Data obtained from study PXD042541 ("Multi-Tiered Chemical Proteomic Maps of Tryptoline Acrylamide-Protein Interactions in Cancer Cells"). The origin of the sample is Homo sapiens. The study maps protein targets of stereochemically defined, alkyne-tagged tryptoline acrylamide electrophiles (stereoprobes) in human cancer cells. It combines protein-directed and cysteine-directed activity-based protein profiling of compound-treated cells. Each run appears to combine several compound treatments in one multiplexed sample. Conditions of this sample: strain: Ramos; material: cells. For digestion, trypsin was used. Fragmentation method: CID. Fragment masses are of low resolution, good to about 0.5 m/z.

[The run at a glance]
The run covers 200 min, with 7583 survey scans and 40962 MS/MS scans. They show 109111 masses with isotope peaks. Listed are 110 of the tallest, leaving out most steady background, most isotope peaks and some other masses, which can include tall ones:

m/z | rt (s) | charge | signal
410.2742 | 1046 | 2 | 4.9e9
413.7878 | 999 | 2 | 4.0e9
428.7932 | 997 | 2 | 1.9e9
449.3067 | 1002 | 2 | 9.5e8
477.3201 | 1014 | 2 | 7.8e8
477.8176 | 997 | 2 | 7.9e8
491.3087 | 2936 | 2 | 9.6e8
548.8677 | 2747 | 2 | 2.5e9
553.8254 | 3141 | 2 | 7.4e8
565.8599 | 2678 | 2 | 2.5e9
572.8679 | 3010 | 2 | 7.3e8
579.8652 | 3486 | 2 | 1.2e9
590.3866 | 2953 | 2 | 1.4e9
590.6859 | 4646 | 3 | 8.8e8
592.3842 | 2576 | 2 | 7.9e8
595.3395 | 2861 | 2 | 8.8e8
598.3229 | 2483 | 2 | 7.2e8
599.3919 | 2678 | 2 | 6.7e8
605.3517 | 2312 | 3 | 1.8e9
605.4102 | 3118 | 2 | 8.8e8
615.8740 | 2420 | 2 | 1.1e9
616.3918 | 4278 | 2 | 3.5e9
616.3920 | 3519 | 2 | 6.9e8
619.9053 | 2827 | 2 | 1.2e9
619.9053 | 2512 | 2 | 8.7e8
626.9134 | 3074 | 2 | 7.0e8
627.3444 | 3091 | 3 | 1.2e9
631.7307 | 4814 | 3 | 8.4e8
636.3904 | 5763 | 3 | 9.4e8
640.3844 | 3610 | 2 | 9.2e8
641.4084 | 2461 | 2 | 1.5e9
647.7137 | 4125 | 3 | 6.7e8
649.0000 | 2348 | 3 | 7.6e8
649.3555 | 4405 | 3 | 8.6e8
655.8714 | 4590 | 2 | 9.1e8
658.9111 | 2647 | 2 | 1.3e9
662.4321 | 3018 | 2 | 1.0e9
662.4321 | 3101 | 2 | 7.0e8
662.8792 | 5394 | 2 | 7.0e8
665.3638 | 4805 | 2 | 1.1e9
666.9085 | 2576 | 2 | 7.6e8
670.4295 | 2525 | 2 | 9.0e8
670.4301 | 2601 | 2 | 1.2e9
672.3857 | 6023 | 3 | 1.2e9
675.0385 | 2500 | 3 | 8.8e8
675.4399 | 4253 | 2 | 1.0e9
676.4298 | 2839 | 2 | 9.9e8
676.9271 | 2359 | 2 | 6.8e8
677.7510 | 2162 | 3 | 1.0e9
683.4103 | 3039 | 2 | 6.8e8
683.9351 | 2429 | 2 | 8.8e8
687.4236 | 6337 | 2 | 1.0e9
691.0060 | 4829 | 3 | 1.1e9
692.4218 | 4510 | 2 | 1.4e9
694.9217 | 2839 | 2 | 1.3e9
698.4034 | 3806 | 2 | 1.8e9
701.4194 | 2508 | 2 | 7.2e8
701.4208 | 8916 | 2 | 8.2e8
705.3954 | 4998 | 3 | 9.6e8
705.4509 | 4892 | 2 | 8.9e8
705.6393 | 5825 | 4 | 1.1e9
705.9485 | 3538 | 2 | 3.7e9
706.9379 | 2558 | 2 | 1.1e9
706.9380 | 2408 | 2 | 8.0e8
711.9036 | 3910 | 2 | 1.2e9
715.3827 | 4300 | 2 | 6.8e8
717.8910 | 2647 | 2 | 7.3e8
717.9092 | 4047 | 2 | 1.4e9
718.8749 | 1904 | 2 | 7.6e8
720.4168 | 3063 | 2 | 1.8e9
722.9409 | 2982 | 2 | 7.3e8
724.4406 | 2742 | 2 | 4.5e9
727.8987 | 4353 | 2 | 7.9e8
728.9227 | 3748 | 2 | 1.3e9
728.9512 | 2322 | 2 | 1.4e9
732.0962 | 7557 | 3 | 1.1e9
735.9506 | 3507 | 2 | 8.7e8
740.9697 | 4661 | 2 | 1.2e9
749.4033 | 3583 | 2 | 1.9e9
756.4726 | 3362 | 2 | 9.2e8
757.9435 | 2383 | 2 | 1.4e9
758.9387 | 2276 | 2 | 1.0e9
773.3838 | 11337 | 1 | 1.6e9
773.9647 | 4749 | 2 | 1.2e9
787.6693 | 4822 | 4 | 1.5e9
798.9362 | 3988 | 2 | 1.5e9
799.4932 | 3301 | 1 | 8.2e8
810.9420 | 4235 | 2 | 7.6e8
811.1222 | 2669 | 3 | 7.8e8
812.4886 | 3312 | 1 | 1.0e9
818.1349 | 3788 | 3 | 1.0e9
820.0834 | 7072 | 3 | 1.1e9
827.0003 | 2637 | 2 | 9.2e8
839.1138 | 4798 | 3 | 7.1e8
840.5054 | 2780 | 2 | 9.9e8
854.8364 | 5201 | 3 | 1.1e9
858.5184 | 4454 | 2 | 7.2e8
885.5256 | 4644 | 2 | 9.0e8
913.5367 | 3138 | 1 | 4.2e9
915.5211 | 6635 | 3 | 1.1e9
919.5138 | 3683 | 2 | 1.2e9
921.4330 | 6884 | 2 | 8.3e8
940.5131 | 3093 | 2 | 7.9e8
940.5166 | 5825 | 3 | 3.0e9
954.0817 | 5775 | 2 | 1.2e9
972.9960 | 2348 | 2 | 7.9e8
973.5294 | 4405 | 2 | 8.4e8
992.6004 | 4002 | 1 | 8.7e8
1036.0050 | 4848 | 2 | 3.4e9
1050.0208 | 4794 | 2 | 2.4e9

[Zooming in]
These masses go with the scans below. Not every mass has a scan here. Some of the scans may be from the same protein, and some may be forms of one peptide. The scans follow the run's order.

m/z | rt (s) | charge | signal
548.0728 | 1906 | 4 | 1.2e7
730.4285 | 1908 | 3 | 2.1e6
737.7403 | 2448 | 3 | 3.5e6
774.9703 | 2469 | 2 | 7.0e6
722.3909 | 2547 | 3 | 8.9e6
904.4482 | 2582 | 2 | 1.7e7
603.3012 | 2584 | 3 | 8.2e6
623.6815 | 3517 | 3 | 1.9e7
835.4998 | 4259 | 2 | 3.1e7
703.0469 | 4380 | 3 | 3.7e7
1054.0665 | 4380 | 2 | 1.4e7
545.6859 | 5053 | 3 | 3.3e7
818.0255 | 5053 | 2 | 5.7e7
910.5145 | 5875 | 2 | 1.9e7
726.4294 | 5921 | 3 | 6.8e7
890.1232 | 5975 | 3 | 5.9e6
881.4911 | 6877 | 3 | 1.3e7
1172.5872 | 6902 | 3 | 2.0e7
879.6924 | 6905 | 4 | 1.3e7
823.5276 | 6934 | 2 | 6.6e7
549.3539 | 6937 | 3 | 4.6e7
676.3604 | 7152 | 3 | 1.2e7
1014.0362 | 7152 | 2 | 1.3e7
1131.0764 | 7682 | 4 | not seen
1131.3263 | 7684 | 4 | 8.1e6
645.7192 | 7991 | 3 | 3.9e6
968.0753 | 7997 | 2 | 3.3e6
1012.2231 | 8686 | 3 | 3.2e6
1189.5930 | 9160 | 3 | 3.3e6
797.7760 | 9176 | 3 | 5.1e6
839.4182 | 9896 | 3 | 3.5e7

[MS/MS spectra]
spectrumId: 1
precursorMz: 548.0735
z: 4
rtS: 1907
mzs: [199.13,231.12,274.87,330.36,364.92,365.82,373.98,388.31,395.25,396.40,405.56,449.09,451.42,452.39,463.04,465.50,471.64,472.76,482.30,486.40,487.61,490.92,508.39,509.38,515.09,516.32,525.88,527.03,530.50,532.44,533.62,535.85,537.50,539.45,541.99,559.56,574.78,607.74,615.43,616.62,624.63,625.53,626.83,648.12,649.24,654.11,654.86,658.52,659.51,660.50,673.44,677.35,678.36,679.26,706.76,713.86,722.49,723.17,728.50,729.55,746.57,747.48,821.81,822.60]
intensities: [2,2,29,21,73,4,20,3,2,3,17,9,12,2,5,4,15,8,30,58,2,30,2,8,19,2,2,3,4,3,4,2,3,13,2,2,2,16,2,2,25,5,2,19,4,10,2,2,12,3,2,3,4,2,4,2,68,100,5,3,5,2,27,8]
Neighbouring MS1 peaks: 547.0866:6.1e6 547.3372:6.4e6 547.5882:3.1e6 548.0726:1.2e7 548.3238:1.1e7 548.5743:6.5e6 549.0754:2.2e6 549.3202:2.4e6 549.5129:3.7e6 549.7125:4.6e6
Fragment ions: 451.42 (y1); 274.87 (y2²⁺); 746.57 (y4); 373.98 (y4²⁺); 515.09 (y9³⁺); 654.11 (y12³⁺); 624.63 (b8²⁺); 449.09 (b9³⁺); 722.49 (b10²⁺); 482.30 (b10³⁺); 821.81 (b12²⁺); 728.50 (y4-H2O); 452.39 (y1 iso1); 729.55 (y4-H2O iso1); 747.48 (y4 iso1)
Likeliest peptide: DDPYRPAK[TMTpro]PVPTPK[TMTpro]
Conf.: 0.99

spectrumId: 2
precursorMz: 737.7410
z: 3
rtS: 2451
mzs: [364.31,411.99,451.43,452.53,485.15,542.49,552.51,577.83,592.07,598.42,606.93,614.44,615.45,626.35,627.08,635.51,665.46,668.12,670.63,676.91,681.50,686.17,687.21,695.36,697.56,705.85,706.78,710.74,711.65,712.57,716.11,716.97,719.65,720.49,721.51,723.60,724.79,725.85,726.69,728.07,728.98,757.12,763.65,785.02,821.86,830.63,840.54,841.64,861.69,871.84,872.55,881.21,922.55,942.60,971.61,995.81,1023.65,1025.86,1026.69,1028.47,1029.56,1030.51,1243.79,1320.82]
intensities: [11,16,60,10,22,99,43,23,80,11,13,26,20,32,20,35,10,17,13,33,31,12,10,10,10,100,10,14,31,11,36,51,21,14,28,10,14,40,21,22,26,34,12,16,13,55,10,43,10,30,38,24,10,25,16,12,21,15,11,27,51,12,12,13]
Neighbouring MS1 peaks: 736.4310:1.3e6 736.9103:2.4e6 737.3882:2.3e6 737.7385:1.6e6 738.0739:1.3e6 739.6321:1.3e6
Fragment ions: 451.43 (y1); 552.51 (y2); 681.50 (y3); 841.64 (y4); 942.60 (y5); 1029.56 (y6); 1243.79 (y8); 364.31 (b4²⁺); 840.54 (b5); 485.15 (b6²⁺); 542.49 (b7²⁺); 592.07 (b8²⁺); 635.51 (b9²⁺); 686.17 (b10²⁺); 830.63 (b12²⁺); 881.21 (b13²⁺); 757.12 (b11-H2O²⁺); 598.42 (a3); 626.35 (b3 or b9-H2O²⁺); 452.53 (y1 iso1); 1030.51 (y6 iso1)
Likeliest peptide: [TMTpro]-AIHTLQDVSTC[Carbamidomethyl]ETK[TMTpro]
Conf.: 0.99

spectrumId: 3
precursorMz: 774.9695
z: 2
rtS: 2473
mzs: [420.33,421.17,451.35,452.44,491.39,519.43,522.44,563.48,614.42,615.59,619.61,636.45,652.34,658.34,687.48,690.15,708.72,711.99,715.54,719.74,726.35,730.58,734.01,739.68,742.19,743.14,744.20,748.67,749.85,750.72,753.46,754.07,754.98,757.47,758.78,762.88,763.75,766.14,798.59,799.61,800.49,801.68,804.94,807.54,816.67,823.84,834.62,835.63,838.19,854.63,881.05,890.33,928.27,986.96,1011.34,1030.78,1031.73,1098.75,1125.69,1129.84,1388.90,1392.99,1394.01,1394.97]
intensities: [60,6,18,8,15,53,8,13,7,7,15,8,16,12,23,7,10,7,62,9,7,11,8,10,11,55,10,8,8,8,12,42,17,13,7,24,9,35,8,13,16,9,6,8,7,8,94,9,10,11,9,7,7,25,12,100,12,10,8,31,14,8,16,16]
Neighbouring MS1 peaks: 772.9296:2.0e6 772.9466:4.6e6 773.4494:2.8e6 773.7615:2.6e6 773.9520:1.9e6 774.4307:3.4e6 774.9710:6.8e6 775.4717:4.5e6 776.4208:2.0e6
Fragment ions: 451.35 (y1); 522.44 (y2); 636.45 (y3); 834.62 (y5); 1030.78 (y7); 1129.84 (y8); 420.33 (b1); 519.43 (b2); 715.54 (b4); 1098.75 (b8); 816.67 (y5-H2O); 491.39 (a2); 766.14 (p-H2O²⁺); 421.17 (b1 iso1); 835.63 (y5 iso1); 1031.73 (y7 iso1)
Likeliest peptide: [TMTpro]-DVPVPTNAK[TMTpro]
Conf.: 0.99

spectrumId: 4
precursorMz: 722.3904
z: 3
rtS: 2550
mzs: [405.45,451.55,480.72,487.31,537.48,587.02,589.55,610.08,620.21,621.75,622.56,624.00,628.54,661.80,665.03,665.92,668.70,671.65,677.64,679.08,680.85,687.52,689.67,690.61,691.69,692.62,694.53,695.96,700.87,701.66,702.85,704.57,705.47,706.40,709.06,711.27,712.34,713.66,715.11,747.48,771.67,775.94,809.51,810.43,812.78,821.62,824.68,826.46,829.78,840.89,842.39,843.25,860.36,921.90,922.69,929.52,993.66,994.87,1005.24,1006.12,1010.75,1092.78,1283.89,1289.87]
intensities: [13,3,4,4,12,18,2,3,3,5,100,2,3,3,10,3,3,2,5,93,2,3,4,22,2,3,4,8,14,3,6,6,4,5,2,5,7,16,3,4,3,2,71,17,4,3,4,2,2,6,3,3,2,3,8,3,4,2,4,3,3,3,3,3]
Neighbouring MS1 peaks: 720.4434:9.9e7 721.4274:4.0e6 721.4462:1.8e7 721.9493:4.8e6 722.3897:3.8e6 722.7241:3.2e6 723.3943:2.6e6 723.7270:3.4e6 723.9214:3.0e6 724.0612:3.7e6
Fragment ions: 487.31 (y4); 712.34 (y7); 809.51 (y8); 405.45 (y8²⁺); 922.69 (y9); 993.66 (y10); 1092.78 (y11); 537.48 (b7²⁺); 587.02 (b8²⁺); 622.56 (b9²⁺); 679.08 (b10²⁺); 810.43 (y8 iso1)
Likeliest peptide: [TMTpro]-HSC[Carbamidomethyl]AEALVALPPGASPQR
Conf.: 0.95

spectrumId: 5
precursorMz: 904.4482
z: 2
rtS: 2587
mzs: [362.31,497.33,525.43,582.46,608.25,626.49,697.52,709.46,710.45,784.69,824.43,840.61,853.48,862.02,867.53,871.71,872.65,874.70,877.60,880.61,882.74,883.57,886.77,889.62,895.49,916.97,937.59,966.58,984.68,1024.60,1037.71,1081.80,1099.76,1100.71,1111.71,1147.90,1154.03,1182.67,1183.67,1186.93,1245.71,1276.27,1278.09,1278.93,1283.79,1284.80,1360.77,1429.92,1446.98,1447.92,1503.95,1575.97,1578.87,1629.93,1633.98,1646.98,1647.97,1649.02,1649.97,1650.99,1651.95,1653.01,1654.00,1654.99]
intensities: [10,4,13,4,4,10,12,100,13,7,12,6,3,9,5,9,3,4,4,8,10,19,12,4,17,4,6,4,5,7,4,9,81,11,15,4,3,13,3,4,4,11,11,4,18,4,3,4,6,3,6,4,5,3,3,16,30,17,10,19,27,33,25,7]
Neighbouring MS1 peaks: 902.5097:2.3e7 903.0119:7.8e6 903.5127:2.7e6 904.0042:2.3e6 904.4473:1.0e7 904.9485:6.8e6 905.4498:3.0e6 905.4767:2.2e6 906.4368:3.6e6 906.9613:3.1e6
Fragment ions: 709.46 (y6); 824.43 (y7); 937.59 (y8); 1024.60 (y9); 1111.71 (y10); 1182.67 (y11); 1283.79 (y12); 362.31 (b1); 525.43 (b2); 626.49 (b3); 697.52 (b4); 871.71 (b6); 984.68 (b7); 1099.76 (b8); 1360.77 (b11); 1633.98 (b13); 853.48 (b6-H2O); 966.58 (b7-H2O); 1081.80 (b8-H2O); 497.33 (a2); 1245.71 (a10); 895.49 (p-H2O²⁺); 710.45 (y6 iso1); 872.65 (b6 iso1); 1100.71 (b8 iso1); 1183.67 (y11 iso1); 1284.80 (y12 iso1)
Likeliest peptide: [TMTpro]-GYTASSLDSSSSWR
Conf.: 0.99

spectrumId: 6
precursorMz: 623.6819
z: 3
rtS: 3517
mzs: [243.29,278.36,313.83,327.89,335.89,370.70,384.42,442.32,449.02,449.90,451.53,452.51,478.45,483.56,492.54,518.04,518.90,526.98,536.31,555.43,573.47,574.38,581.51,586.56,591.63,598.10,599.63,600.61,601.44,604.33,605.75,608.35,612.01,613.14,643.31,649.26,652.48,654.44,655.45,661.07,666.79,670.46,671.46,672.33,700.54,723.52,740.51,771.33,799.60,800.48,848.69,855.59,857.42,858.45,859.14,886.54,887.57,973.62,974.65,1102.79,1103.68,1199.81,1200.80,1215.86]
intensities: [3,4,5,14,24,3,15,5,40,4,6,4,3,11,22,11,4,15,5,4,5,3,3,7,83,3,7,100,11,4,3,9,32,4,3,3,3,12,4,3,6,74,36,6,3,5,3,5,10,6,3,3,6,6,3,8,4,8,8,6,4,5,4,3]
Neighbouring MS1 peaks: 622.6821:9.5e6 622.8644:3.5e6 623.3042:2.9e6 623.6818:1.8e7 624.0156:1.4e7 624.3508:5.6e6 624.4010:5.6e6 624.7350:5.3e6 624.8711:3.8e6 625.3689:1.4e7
Fragment ions: 573.47 (y5); 670.46 (y6); 335.89 (y6²⁺); 886.54 (y8); 973.62 (y9); 1102.79 (y10); 1215.86 (y11); 608.35 (y11²⁺); 442.32 (b1); 654.44 (b3); 327.89 (b3²⁺); 384.42 (b4²⁺); 449.02 (b5²⁺); 492.54 (b6²⁺); 1199.81 (b8); 600.61 (b8²⁺); 652.48 (y6-H2O); 483.56 (b6-H2O²⁺); 526.98 (b7-H2O²⁺); 591.63 (b8-H2O²⁺); 799.60 (y7 or b12²⁺); 655.45 (b3 iso1); 671.46 (y6 iso1); 887.57 (y8 iso1); 1103.68 (y10 iso1); 1200.80 (b8 iso1)
Likeliest peptide: [TMTpro]-HLVLESSEPPFGPR
Conf.: 0.99

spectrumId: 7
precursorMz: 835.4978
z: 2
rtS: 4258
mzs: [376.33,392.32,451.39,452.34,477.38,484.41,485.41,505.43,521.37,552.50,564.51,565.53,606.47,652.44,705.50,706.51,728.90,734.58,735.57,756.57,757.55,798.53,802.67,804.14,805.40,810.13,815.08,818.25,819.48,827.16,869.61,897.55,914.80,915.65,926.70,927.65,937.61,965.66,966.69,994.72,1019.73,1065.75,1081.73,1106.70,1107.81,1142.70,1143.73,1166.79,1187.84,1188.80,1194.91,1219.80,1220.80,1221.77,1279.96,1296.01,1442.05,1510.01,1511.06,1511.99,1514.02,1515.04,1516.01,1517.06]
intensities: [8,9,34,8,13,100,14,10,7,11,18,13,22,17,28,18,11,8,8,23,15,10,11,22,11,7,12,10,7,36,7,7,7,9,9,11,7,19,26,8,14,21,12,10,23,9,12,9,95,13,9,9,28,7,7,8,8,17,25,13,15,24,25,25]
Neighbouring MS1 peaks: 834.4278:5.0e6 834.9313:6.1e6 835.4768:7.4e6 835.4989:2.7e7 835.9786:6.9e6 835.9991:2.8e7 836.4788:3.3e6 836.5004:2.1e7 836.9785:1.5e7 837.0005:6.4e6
Fragment ions: 451.39 (y1); 564.51 (y2); 734.58 (y4); 805.40 (y5); 965.66 (y6); 376.33 (b1); 477.38 (b2); 705.50 (b4); 1106.70 (b8); 1219.80 (b9); 452.34 (y1 iso1)
Likeliest peptide: [TMTpro]-ATIDC[Carbamidomethyl]AGILK[TMTpro]
Conf.: 0.90

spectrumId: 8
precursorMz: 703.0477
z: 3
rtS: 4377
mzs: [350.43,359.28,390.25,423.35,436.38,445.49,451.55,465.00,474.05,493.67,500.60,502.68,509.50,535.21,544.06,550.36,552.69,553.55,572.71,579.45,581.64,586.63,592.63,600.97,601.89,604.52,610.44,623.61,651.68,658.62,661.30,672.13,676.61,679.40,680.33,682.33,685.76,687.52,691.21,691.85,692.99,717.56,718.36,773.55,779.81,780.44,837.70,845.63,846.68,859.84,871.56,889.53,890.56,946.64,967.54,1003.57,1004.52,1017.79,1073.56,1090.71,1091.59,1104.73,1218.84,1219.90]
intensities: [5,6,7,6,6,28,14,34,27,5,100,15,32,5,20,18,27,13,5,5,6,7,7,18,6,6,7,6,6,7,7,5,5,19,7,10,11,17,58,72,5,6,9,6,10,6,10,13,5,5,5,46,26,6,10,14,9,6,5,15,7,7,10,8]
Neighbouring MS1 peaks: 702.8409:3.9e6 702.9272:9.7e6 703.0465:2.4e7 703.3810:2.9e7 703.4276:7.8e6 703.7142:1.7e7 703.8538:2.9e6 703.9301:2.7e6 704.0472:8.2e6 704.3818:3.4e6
Fragment ions: 390.25 (y3); 550.36 (y4); 679.40 (y5); 889.53 (y7); 445.49 (y7²⁺); 1003.57 (y8); 502.68 (y8²⁺); 1090.71 (y9); 604.52 (b3); 717.56 (b4); 946.64 (b6); 474.05 (b6²⁺); 1017.79 (b7); 509.50 (b7²⁺); 1104.73 (b8); 1218.84 (b9); 658.62 (b10²⁺); 779.81 (b12²⁺); 661.30 (y5-H2O); 871.56 (y7-H2O); 1073.56 (y9-NH3); 544.06 (b8-H2O²⁺); 600.97 (b9-H2O²⁺); 845.63 (b5 or y15²⁺); 680.33 (y5 iso1); 890.56 (y7 iso1); 1004.52 (y8 iso1); 1091.59 (y9 iso1); 1219.90 (b9 iso1)
Likeliest peptide: [TMTpro]-IVSLQTASNPIEC[Carbamidomethyl]SQR
Conf.: 0.99

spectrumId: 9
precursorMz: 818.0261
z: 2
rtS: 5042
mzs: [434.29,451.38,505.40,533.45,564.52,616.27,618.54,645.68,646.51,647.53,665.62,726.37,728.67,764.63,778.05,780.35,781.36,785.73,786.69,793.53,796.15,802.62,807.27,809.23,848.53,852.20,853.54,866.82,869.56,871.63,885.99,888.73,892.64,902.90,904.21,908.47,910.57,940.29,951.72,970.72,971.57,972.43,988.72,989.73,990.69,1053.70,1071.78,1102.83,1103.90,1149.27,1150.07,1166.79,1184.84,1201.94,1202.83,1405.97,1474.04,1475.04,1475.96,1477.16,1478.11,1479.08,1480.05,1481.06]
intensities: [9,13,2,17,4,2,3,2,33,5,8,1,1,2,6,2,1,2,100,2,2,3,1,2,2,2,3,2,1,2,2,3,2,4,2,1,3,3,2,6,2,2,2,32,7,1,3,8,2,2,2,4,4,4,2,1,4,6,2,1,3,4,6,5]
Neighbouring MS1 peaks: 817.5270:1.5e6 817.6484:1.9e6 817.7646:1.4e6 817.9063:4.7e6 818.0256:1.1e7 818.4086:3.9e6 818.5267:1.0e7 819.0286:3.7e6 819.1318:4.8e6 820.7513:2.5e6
Fragment ions: 451.38 (y1); 564.52 (y2); 665.62 (y3); 764.63 (y4); 892.64 (y6); 989.73 (y7); 1102.83 (y8); 1201.94 (y9); 434.29 (b1); 533.45 (b2); 646.51 (b3); 871.63 (b6); 970.72 (b7); 1071.78 (b8); 853.54 (b6-H2O); 1166.79 (b9-H2O); 505.40 (a2); 618.54 (a3); 809.23 (p-H2O²⁺); 971.57 (b7 iso1); 990.69 (y7 iso1); 1103.90 (y8 iso1); 1202.83 (y9 iso1)
Likeliest peptide: [TMTpro]-EVLPAGVTIK[TMTpro]
Conf.: 0.99

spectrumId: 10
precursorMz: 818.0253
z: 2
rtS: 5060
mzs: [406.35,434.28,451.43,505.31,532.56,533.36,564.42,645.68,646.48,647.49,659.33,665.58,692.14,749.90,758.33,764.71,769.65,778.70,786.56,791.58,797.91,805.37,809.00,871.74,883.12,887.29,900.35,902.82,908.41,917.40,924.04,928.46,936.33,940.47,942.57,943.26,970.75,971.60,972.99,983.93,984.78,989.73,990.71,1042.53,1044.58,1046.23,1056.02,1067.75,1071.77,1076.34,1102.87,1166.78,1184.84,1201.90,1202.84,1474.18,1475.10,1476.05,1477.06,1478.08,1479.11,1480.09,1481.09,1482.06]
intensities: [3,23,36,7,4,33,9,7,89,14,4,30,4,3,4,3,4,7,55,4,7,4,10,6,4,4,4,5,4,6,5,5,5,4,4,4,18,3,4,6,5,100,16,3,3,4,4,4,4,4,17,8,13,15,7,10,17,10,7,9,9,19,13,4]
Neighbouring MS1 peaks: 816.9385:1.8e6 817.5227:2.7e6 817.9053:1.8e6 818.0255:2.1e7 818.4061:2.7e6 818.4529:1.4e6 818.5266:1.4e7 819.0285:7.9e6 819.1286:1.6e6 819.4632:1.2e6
Same precursor as scan 9 and at about the same time. The peaks in common include scan 9's b8, y1, y2, y3, y4, y7, y8 and y9.
Fragment ions: 451.43 (y1); 564.42 (y2); 665.58 (y3); 764.71 (y4); 989.73 (y7); 1102.87 (y8); 1201.90 (y9); 434.28 (b1); 533.36 (b2); 646.48 (b3); 871.74 (b6); 970.75 (b7); 1071.77 (b8); 1184.84 (b9); 1166.78 (b9-H2O); 406.35 (a1); 786.56 (a5); 809.00 (p-H2O²⁺); 647.49 (b3 iso1); 971.60 (b7 iso1); 990.71 (y7 iso1); 1202.84 (y9 iso1)
Likeliest peptide: [TMTpro]-EVLPAGVTIK[TMTpro]
Conf.: 0.99

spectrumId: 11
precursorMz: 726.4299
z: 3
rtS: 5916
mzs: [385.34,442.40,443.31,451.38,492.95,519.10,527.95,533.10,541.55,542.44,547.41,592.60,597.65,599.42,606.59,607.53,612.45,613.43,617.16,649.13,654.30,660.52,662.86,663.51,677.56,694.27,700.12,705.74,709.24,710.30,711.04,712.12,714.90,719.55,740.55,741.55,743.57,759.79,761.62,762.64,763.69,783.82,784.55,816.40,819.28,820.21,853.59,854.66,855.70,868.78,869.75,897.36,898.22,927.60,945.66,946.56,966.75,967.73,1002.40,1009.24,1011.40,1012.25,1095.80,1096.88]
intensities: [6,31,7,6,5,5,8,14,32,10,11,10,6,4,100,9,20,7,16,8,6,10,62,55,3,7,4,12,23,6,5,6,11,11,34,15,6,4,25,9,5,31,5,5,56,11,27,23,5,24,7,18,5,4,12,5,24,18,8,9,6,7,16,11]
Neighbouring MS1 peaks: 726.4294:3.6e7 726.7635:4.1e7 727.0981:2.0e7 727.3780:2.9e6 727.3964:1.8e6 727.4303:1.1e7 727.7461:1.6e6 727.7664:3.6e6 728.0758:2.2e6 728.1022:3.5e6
Fragment ions: 385.34 (y3); 442.40 (y4); 541.55 (y5); 612.45 (y6); 740.55 (y7); 853.59 (y8); 966.75 (y9); 1095.80 (y10); 617.16 (y11²⁺); 709.24 (y13²⁺); 759.79 (y14²⁺); 547.41 (b2); 761.62 (b4); 606.59 (b8²⁺); 662.86 (b9²⁺); 719.55 (b10²⁺); 783.82 (b11²⁺); 819.28 (b12²⁺); 868.78 (b13²⁺); 897.36 (b14²⁺); 1002.40 (b16²⁺); 743.57 (b4-H2O); 927.60 (b6-H2O); 660.52 (b3 or y12²⁺); 945.66 (b6 or b15²⁺); 443.31 (y4 iso1); 542.44 (y5 iso1); 613.43 (y6 iso1); 741.55 (y7 iso1); 762.64 (b4 iso1); 967.73 (y9 iso1); 1096.88 (y10 iso1)
Likeliest peptide: [TMTpro]-IEITPSHELIQAVGPLR
Conf.: 0.99

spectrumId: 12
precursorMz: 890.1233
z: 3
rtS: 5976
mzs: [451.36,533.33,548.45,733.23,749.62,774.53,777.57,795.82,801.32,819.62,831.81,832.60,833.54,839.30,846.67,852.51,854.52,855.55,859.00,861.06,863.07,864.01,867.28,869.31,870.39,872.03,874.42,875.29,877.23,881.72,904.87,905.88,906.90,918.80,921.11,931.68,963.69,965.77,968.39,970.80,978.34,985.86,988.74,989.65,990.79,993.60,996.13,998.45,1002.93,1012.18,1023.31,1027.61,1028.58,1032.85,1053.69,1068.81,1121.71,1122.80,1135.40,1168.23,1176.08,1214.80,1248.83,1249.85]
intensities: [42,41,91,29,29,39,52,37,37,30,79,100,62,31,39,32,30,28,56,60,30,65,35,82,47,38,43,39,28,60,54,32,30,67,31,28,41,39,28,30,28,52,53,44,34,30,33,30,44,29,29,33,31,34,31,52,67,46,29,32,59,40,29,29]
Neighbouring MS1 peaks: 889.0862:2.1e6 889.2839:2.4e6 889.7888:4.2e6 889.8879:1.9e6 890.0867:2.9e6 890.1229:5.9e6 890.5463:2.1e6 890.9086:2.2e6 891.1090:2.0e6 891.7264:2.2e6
Fragment ions: 533.33 (y5); 832.60 (y7); 931.68 (y8); 988.74 (y9); 881.72 (y16²⁺); 1053.69 (y19²⁺); 819.62 (b5); 993.60 (b7); 1121.71 (b8); 869.31 (b14²⁺); 918.80 (b15²⁺); 833.54 (y7 iso1); 1122.80 (b8 iso1)
Likeliest peptide: [TMTpro]-VASEQSSQPTC[Carbamidomethyl]TVGVWIDVGSR at M+1
Conf.: 0.75

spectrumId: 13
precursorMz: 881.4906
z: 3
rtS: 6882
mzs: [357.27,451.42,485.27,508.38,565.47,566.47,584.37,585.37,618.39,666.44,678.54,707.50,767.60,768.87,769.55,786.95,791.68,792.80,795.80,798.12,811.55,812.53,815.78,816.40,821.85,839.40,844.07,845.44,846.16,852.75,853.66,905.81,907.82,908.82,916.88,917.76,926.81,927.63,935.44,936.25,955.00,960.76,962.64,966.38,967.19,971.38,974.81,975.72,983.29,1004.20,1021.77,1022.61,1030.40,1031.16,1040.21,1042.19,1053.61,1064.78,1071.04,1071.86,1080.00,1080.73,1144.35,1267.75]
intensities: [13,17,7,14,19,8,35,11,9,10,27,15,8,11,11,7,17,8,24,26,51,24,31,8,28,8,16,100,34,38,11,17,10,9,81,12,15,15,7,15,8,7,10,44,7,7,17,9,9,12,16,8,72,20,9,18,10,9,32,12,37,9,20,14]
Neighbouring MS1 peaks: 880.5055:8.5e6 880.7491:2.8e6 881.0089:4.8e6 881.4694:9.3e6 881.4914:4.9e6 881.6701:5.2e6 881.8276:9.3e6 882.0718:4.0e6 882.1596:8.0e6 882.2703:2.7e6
Fragment ions: 451.42 (y1); 565.47 (y2); 678.54 (y3); 791.68 (y4); 795.80 (y13²⁺); 852.75 (y14²⁺); 916.88 (y15²⁺); 966.38 (y16²⁺); 1030.40 (y17²⁺); 1080.00 (y18²⁺); 357.27 (b3); 485.27 (b4); 584.37 (b5); 811.55 (b7); 1053.61 (b9); 926.81 (b18²⁺); 983.29 (b19²⁺); 585.37 (b5 iso1); 792.80 (y4 iso1); 812.53 (b7 iso1)
Likeliest peptide: [Acetyl]-SQVQVQVQNPSAALSGSQILNK[TMTpro]
Conf.: 0.99

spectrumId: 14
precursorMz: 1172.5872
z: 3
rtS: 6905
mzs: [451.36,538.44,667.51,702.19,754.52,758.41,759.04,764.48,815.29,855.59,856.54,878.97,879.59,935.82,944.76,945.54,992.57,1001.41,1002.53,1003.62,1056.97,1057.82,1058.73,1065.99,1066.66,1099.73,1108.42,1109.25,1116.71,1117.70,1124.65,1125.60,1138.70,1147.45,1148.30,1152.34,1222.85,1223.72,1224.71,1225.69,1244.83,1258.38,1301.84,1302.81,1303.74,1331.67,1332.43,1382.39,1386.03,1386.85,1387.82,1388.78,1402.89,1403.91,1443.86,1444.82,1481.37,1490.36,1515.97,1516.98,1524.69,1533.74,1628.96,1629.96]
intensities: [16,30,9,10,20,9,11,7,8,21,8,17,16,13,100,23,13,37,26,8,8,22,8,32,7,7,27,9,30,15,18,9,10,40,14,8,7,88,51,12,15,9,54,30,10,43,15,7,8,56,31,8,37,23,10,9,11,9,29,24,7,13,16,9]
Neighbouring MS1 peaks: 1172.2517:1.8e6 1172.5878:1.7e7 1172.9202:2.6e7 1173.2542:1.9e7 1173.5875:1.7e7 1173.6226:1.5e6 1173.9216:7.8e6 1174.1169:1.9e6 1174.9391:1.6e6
Fragment ions: 451.36 (y1); 538.44 (y2); 667.51 (y3); 754.52 (y4); 855.59 (y5); 1116.71 (y7); 1244.83 (y8); 1301.84 (y9); 1402.89 (y10); 702.19 (y10²⁺); 1515.97 (y11); 1628.96 (y12); 1065.99 (y17²⁺); 1147.45 (y18²⁺); 764.48 (b4); 1124.65 (b7); 1223.72 (b8); 1386.85 (b9); 1443.86 (b10); 878.97 (b13²⁺); 1001.41 (b15²⁺); 1057.82 (b16²⁺); 1108.42 (b17²⁺); 935.82 (y14-H2O²⁺ or b14-H2O²⁺); 944.76 (y14²⁺ or b14²⁺); 856.54 (y5 iso1); 1117.70 (y7 iso1); 1125.60 (b7 iso1); 1224.71 (b8 iso1); 1302.81 (y9 iso1); 1387.82 (b9 iso1); 1403.91 (y10 iso1); 1444.82 (b10 iso1); 1516.98 (y11 iso1); 1629.96 (y12 iso1)
Likeliest peptide: [TMTpro]-QDTDSC[Carbamidomethyl]LVYGGQQMILTGQNFTSESK[TMTpro]
Conf.: 0.99

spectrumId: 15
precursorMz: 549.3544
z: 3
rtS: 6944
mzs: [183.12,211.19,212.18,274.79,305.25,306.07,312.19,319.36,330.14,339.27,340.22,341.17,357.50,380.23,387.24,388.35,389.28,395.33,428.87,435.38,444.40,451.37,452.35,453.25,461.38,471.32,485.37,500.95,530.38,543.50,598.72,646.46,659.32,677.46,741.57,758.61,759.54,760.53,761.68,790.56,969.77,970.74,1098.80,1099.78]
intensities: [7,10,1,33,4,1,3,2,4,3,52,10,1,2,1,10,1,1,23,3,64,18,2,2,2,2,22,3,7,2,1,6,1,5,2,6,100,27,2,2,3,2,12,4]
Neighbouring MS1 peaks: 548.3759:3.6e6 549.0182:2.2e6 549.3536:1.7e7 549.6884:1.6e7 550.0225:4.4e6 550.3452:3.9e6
Fragment ions: 451.37 (y1); 274.79 (y2²⁺); 677.46 (y3); 339.27 (y3²⁺); 790.56 (y4); 444.40 (y5²⁺); 500.95 (y6²⁺); 646.46 (b3); 759.54 (b4); 380.23 (b4²⁺); 428.87 (b5²⁺); 969.77 (b6); 485.37 (b6²⁺); 1098.80 (b7); 530.38 (y2-H2O); 435.38 (y5-H2O²⁺); 452.35 (y1 iso1); 760.53 (b4 iso1); 970.74 (b6 iso1); 1099.78 (b7 iso1)
Likeliest peptide: [TMTpro]-VLEIPLEPK[TMTpro]
Conf.: 0.99

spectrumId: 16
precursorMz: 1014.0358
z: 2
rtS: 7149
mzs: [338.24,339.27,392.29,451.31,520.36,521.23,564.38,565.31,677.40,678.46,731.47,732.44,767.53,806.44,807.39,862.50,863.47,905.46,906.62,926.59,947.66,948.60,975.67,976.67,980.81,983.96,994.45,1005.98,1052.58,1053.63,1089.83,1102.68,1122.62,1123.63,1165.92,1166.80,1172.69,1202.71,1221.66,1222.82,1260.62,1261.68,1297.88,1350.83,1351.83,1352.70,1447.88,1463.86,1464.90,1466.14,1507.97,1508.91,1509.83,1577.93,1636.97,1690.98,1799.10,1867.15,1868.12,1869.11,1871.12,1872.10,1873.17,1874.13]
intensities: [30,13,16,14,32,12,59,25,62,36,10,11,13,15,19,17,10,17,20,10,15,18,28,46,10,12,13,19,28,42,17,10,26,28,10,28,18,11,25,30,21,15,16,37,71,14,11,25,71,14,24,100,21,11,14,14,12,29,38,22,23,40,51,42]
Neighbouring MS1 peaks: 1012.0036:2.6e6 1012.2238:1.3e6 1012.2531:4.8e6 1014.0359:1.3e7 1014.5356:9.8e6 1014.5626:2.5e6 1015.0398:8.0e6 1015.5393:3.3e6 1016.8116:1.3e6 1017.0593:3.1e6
Fragment ions: 338.24 (y2); 564.38 (y4); 677.40 (y5); 806.44 (y6); 905.46 (y7); 1052.58 (y8); 392.29 (b1); 520.36 (b2); 731.47 (b4); 862.50 (b5); 975.67 (b6); 1122.62 (b7); 1221.66 (b8); 1350.83 (b9); 1463.86 (b10); 947.66 (a6); 521.23 (b2 iso1); 565.31 (y4 iso1); 863.47 (b5 iso1)
Likeliest peptide: [TMTpro]-SQPNMLFVEIPEYR
Conf.: 0.99

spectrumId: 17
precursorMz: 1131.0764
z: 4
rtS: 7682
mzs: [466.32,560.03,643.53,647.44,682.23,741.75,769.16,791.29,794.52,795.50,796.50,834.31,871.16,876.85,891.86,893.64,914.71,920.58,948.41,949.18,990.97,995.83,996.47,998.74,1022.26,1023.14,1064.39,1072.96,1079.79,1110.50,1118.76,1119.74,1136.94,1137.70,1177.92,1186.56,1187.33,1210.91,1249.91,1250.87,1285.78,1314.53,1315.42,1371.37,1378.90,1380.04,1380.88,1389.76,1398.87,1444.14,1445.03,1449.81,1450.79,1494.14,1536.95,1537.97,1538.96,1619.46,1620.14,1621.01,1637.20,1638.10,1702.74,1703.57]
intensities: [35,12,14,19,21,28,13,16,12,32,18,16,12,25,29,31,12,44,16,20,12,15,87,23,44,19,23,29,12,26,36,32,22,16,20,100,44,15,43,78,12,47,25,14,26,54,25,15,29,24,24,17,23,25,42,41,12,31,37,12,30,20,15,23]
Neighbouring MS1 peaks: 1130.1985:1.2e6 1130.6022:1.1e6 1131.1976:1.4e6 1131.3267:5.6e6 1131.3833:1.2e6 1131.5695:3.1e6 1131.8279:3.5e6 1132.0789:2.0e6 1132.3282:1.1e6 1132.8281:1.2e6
Fragment ions: 466.32 (y4); 795.50 (y7); 1118.76 (y10); 560.03 (y10²⁺); 1249.91 (y11); 1378.90 (y12); 1449.81 (y13); 1536.95 (y14); 769.16 (y14²⁺); 1079.79 (y29³⁺); 647.44 (b3); 794.52 (b4); 893.64 (b5); 1285.78 (b9); 643.53 (b9²⁺); 741.75 (b11²⁺); 834.31 (b13²⁺); 891.86 (b14²⁺); 1022.26 (b16²⁺); 1136.94 (b18²⁺); 1186.56 (b19²⁺); 1314.53 (b21²⁺); 1380.04 (b22²⁺); 1637.20 (b27²⁺); 1702.74 (b28²⁺); 796.50 (y7 iso1); 1119.74 (y10 iso1); 1537.97 (y14 iso1)
Likeliest peptide: [TMTpro]-ENVFVGPTHPVGQDNFTQVQQMQVSAEMPLILTDHPGR
Conf.: 0.99

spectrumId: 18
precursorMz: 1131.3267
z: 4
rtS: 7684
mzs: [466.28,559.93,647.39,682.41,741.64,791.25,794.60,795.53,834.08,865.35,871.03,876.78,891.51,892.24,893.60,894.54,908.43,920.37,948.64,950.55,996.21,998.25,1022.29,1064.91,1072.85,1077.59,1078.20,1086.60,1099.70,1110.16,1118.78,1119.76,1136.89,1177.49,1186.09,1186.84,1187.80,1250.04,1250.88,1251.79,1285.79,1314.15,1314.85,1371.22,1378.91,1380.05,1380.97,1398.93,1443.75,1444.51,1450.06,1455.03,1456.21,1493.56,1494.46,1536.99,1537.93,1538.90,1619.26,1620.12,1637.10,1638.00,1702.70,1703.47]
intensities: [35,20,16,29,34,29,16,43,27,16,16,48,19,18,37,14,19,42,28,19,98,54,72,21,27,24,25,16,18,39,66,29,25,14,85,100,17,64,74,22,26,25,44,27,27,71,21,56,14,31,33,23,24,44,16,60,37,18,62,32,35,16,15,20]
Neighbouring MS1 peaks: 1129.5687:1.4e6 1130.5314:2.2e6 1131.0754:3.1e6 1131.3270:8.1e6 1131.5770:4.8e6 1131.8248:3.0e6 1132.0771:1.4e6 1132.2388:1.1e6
Fragment ions: 466.28 (y4); 682.41 (y6); 795.53 (y7); 908.43 (y8); 1118.78 (y10); 559.93 (y10²⁺); 1250.04 (y11); 1378.91 (y12); 1450.06 (y13); 1536.99 (y14); 1314.15 (y23²⁺); 876.78 (y23³⁺); 1619.26 (y29²⁺); 647.39 (b3); 794.60 (b4); 893.60 (b5); 950.55 (b6); 1285.79 (b9); 741.64 (b11²⁺); 834.08 (b13²⁺); 1022.29 (b16²⁺); 1072.85 (b17²⁺); 1136.89 (b18²⁺); 1186.09 (b19²⁺); 1250.88 (b20²⁺); 1444.51 (b23²⁺); 1398.93 (b35³⁺); 1177.49 (b19-H2O²⁺); 891.51 (b14²⁺ or y8-NH3); 1371.22 (y24²⁺ or b22-H2O²⁺); 894.54 (b5 iso1); 1119.76 (y10 iso1); 1537.93 (y14 iso1)
Likeliest peptide: [TMTpro]-ENVFVGPTHPVGQDNFTQVQ[Deamidated]QMQVSAEMPLILTDHPGR
Conf.: 0.30
Other possibilities: [TMTpro]-ENVFVGPTHPVGQDNFTQ[Deamidated]VQQMQVSAEMPLILTDHPGR (confidence 0.20); [TMTpro]-ENVFVGPTHPVGQDN[Deamidated]FTQVQQMQVSAEMPLILTDHPGR (confidence 0.15); [TMTpro]-ENVFVGPTHPVGQDNFTQVQQMQVSAEMPLILTDHPGR at M+1 (confidence 0.15)

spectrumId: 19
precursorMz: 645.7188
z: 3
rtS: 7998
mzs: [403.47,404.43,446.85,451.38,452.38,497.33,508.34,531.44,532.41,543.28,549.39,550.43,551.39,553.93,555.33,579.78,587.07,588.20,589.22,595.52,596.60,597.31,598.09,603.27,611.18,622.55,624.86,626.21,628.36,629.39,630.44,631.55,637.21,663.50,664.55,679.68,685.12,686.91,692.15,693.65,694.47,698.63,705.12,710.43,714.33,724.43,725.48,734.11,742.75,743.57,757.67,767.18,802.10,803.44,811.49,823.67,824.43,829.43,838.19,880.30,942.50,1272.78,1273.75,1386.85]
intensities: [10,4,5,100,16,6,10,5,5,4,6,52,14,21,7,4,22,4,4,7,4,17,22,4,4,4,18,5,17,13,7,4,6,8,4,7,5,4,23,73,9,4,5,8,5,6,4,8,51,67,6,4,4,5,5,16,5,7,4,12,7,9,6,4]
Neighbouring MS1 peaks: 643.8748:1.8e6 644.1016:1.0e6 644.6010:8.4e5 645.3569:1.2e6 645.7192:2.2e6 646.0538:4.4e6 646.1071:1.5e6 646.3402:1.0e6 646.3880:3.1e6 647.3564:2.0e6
Fragment ions: 451.38 (y1); 550.43 (y2); 663.50 (y3); 446.85 (y5²⁺); 497.33 (y6²⁺); 553.93 (y7²⁺); 597.31 (y8²⁺); 710.43 (y10²⁺); 829.43 (b8); 942.50 (b9); 1272.78 (b12); 693.65 (b13²⁺); 742.75 (b14²⁺); 724.43 (b7-H2O); 811.49 (b8-H2O); 734.11 (b14-H2O²⁺); 452.38 (y1 iso1); 551.39 (y2 iso1); 664.55 (y3 iso1); 725.48 (b7-H2O iso1); 1273.75 (b12 iso1)
Likeliest peptide: IESEGLLSLTTQLVK[TMTpro]
Conf.: 0.99

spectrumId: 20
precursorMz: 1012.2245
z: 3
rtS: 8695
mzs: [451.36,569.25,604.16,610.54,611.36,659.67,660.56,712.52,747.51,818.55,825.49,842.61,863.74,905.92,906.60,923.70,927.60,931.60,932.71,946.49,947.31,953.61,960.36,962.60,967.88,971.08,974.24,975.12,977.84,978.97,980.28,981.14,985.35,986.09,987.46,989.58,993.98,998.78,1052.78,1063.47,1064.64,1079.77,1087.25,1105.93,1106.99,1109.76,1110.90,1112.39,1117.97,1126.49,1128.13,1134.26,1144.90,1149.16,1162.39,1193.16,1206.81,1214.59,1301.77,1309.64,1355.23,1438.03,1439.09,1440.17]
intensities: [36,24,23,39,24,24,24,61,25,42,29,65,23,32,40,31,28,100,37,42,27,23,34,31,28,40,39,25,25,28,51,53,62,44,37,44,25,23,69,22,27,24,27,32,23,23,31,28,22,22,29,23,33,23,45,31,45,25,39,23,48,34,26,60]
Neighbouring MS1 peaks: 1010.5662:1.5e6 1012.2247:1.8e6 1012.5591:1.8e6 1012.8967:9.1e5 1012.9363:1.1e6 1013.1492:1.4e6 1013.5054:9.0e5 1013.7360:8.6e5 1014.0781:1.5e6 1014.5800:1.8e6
Fragment ions: 451.36 (y1); 611.36 (y2); 712.52 (y3); 825.49 (y4); 962.60 (y5); 1206.81 (y7); 604.16 (y7²⁺); 946.49 (y13²⁺); 1052.78 (y15²⁺); 1144.90 (y17²⁺); 1309.64 (y20²⁺); 747.51 (b4); 818.55 (b5); 931.60 (b6); 1105.93 (b17²⁺); 1162.39 (b18²⁺); 932.71 (b6 iso1)
Likeliest peptide: [TMTpro]-LSLEAIPDTVNLEEPFHITC[Carbamidomethyl]K[TMTpro]
Conf.: 0.99

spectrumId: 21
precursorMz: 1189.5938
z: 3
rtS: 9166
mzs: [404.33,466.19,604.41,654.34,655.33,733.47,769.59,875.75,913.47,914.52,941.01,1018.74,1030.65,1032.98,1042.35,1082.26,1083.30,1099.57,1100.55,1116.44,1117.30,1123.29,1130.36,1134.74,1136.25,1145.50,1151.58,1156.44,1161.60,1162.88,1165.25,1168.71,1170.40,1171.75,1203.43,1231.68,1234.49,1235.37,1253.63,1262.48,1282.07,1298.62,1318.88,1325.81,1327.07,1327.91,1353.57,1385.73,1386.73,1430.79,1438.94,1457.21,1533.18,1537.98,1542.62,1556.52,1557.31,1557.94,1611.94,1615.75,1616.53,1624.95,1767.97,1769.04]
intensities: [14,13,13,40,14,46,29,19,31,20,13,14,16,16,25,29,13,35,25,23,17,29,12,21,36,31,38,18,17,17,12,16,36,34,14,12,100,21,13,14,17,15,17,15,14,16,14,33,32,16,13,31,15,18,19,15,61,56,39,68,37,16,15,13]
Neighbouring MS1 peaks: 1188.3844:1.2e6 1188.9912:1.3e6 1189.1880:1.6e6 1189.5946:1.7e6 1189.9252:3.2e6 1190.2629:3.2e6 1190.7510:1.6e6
Fragment ions: 466.19 (y4); 654.34 (y6); 913.47 (y8); 1042.35 (y9); 1099.57 (y10); 1170.40 (y11); 1298.62 (y12); 1385.73 (y13); 1203.43 (y22²⁺); 404.33 (b1); 604.41 (b3); 733.47 (b4); 1030.65 (b7); 1161.60 (b8); 1438.94 (b10); 1537.98 (b11); 769.59 (b11²⁺); 1767.97 (b13); 1134.74 (b18²⁺); 1234.49 (b20²⁺); 1262.48 (b21²⁺); 1327.07 (b22²⁺); 1457.21 (b24²⁺); 1082.26 (b17-H2O²⁺); 1253.63 (b21-H2O²⁺); 655.33 (y6 iso1); 914.52 (y8 iso1); 1100.55 (y10 iso1); 1386.73 (y13 iso1); 1769.04 (b13 iso1)
Likeliest peptide: [TMTpro]-VSLEPSIMYNVTELNSVSQAGEC[Carbamidomethyl]VSTFGSR at M+1
Conf.: 0.75
Other possibilities: [TMTpro]-VSLEPSIMYNVTELN[Deamidated]SVSQAGEC[Carbamidomethyl]VSTFGSR (confidence 0.10)
Either deamidation, or the instrument picked a heavier isotope.

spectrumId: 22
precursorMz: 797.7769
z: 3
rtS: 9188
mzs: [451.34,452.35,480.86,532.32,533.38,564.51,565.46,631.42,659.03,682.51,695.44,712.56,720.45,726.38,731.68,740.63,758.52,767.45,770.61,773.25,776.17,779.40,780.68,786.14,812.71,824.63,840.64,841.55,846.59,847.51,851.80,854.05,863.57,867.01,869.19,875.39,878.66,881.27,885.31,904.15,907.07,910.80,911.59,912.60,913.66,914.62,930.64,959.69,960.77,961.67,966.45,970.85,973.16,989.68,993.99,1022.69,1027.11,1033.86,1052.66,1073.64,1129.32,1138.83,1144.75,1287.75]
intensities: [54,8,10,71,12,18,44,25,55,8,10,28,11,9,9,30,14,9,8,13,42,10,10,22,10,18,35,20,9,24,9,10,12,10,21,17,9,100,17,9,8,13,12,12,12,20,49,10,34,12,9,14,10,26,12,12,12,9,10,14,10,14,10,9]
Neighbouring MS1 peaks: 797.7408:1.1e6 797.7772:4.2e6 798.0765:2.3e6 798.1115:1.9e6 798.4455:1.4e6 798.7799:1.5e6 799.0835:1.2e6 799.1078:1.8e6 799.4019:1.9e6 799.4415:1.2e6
Fragment ions: 451.34 (y1); 565.46 (y2); 712.56 (y3); 912.60 (y5); 773.25 (y10²⁺); 847.51 (b5); 960.77 (b6); 1073.64 (b7); 659.03 (b9²⁺); 740.63 (b10²⁺); 776.17 (b11²⁺); 840.64 (b12²⁺); 695.44 (y3-NH3); 452.35 (y1 iso1); 961.67 (b6 iso1)
Likeliest peptide: [TMTpro]-NDISLILNEYAEFNK[TMTpro]
Conf.: 0.99

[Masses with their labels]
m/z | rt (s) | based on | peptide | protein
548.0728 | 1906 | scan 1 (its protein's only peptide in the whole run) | DDPYRPAK[TMTpro]PVPTPK[TMTpro] | RIOK3 (rests on one peptide)
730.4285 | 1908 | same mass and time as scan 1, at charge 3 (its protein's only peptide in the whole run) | DDPYRPAK[TMTpro]PVPTPK[TMTpro] | RIOK3 (rests on one peptide)
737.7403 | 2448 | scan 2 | [TMTpro]-AIHTLQDVSTC[Carbamidomethyl]ETK[TMTpro] | TASOR2
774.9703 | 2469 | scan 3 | [TMTpro]-DVPVPTNAK[TMTpro] | TASOR2
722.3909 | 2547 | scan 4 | [TMTpro]-HSC[Carbamidomethyl]AEALVALPPGASPQR | NFATC2
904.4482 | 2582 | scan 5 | [TMTpro]-GYTASSLDSSSSWR | TASOR2
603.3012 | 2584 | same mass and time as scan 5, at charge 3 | [TMTpro]-GYTASSLDSSSSWR | TASOR2
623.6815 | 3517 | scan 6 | [TMTpro]-HLVLESSEPPFGPR | TASOR2
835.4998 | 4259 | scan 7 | [TMTpro]-ATIDC[Carbamidomethyl]AGILK[TMTpro] | NFATC2
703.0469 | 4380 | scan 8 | [TMTpro]-IVSLQTASNPIEC[Carbamidomethyl]SQR | NFATC2
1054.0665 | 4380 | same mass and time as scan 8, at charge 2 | [TMTpro]-IVSLQTASNPIEC[Carbamidomethyl]SQR | NFATC2
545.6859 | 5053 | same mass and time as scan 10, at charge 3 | [TMTpro]-EVLPAGVTIK[TMTpro] | NFATC2
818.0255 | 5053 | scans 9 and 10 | [TMTpro]-EVLPAGVTIK[TMTpro] | NFATC2
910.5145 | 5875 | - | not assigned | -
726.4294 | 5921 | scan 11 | [TMTpro]-IEITPSHELIQAVGPLR | NFATC2
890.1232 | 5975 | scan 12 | [TMTpro]-VASEQSSQPTC[Carbamidomethyl]TVGVWIDVGSR at M+1 (uncertain) | UQCRC1, if the peptide is right
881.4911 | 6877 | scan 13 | [Acetyl]-SQVQVQVQNPSAALSGSQILNK[TMTpro] | STAU1
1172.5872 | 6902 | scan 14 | [TMTpro]-QDTDSC[Carbamidomethyl]LVYGGQQMILTGQNFTSESK[TMTpro] | NFATC2
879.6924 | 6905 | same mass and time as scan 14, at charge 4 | [TMTpro]-QDTDSC[Carbamidomethyl]LVYGGQQMILTGQNFTSESK[TMTpro] | NFATC2
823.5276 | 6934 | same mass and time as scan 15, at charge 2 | [TMTpro]-VLEIPLEPK[TMTpro] | NFATC2
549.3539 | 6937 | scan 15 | [TMTpro]-VLEIPLEPK[TMTpro] | NFATC2
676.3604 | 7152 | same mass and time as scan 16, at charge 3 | [TMTpro]-SQPNMLFVEIPEYR | NFATC2
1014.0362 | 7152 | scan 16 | [TMTpro]-SQPNMLFVEIPEYR | NFATC2
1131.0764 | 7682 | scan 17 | [TMTpro]-ENVFVGPTHPVGQDNFTQVQQMQVSAEMPLILTDHPGR | TASOR2
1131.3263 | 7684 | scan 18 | [TMTpro]-ENVFVGPTHPVGQDNFTQVQ[Deamidated]QMQVSAEMPLILTDHPGR (only a guess) | TASOR2, if the peptide is right
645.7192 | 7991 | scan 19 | IESEGLLSLTTQLVK[TMTpro] | MRPS27
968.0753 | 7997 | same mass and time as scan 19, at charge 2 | IESEGLLSLTTQLVK[TMTpro] | MRPS27
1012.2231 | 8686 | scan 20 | [TMTpro]-LSLEAIPDTVNLEEPFHITC[Carbamidomethyl]K[TMTpro] | TRAPPC13
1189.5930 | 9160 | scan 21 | [TMTpro]-VSLEPSIMYNVTELNSVSQAGEC[Carbamidomethyl]VSTFGSR at M+1 (uncertain) | TRAPPC13
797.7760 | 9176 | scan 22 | [TMTpro]-NDISLILNEYAEFNK[TMTpro] | TASOR2
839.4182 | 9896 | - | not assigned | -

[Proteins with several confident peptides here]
- Scans 2, 3, 5, 6, 17 and 22: 6 peptides of Protein TASOR 2 (TASOR2, Q5VWN6). These scans cover residues 428-436, 1452-1489, 1566-1579, 1729-1742, 2057-2070 and 2106-2120 of its 2430 residues. Scan 18 may belong here too.
- Scans 4, 7, 8, 9, 10, 11, 14, 15 and 16: 8 peptides of Nuclear factor of activated T-cells, cytoplasmic 2 (NFATC2, Q13469). These scans cover residues 113-129, 254-271, 498-506, 511-520, 557-572, 583-608, 633-646 and 886-895 of its 925 residues.
- Scans 20 and 21: 2 peptides of Trafficking protein particle complex subunit 13 (TRAPPC13, A5PLN9). These scans cover residues 211-240 and 308-328 of its 417 residues.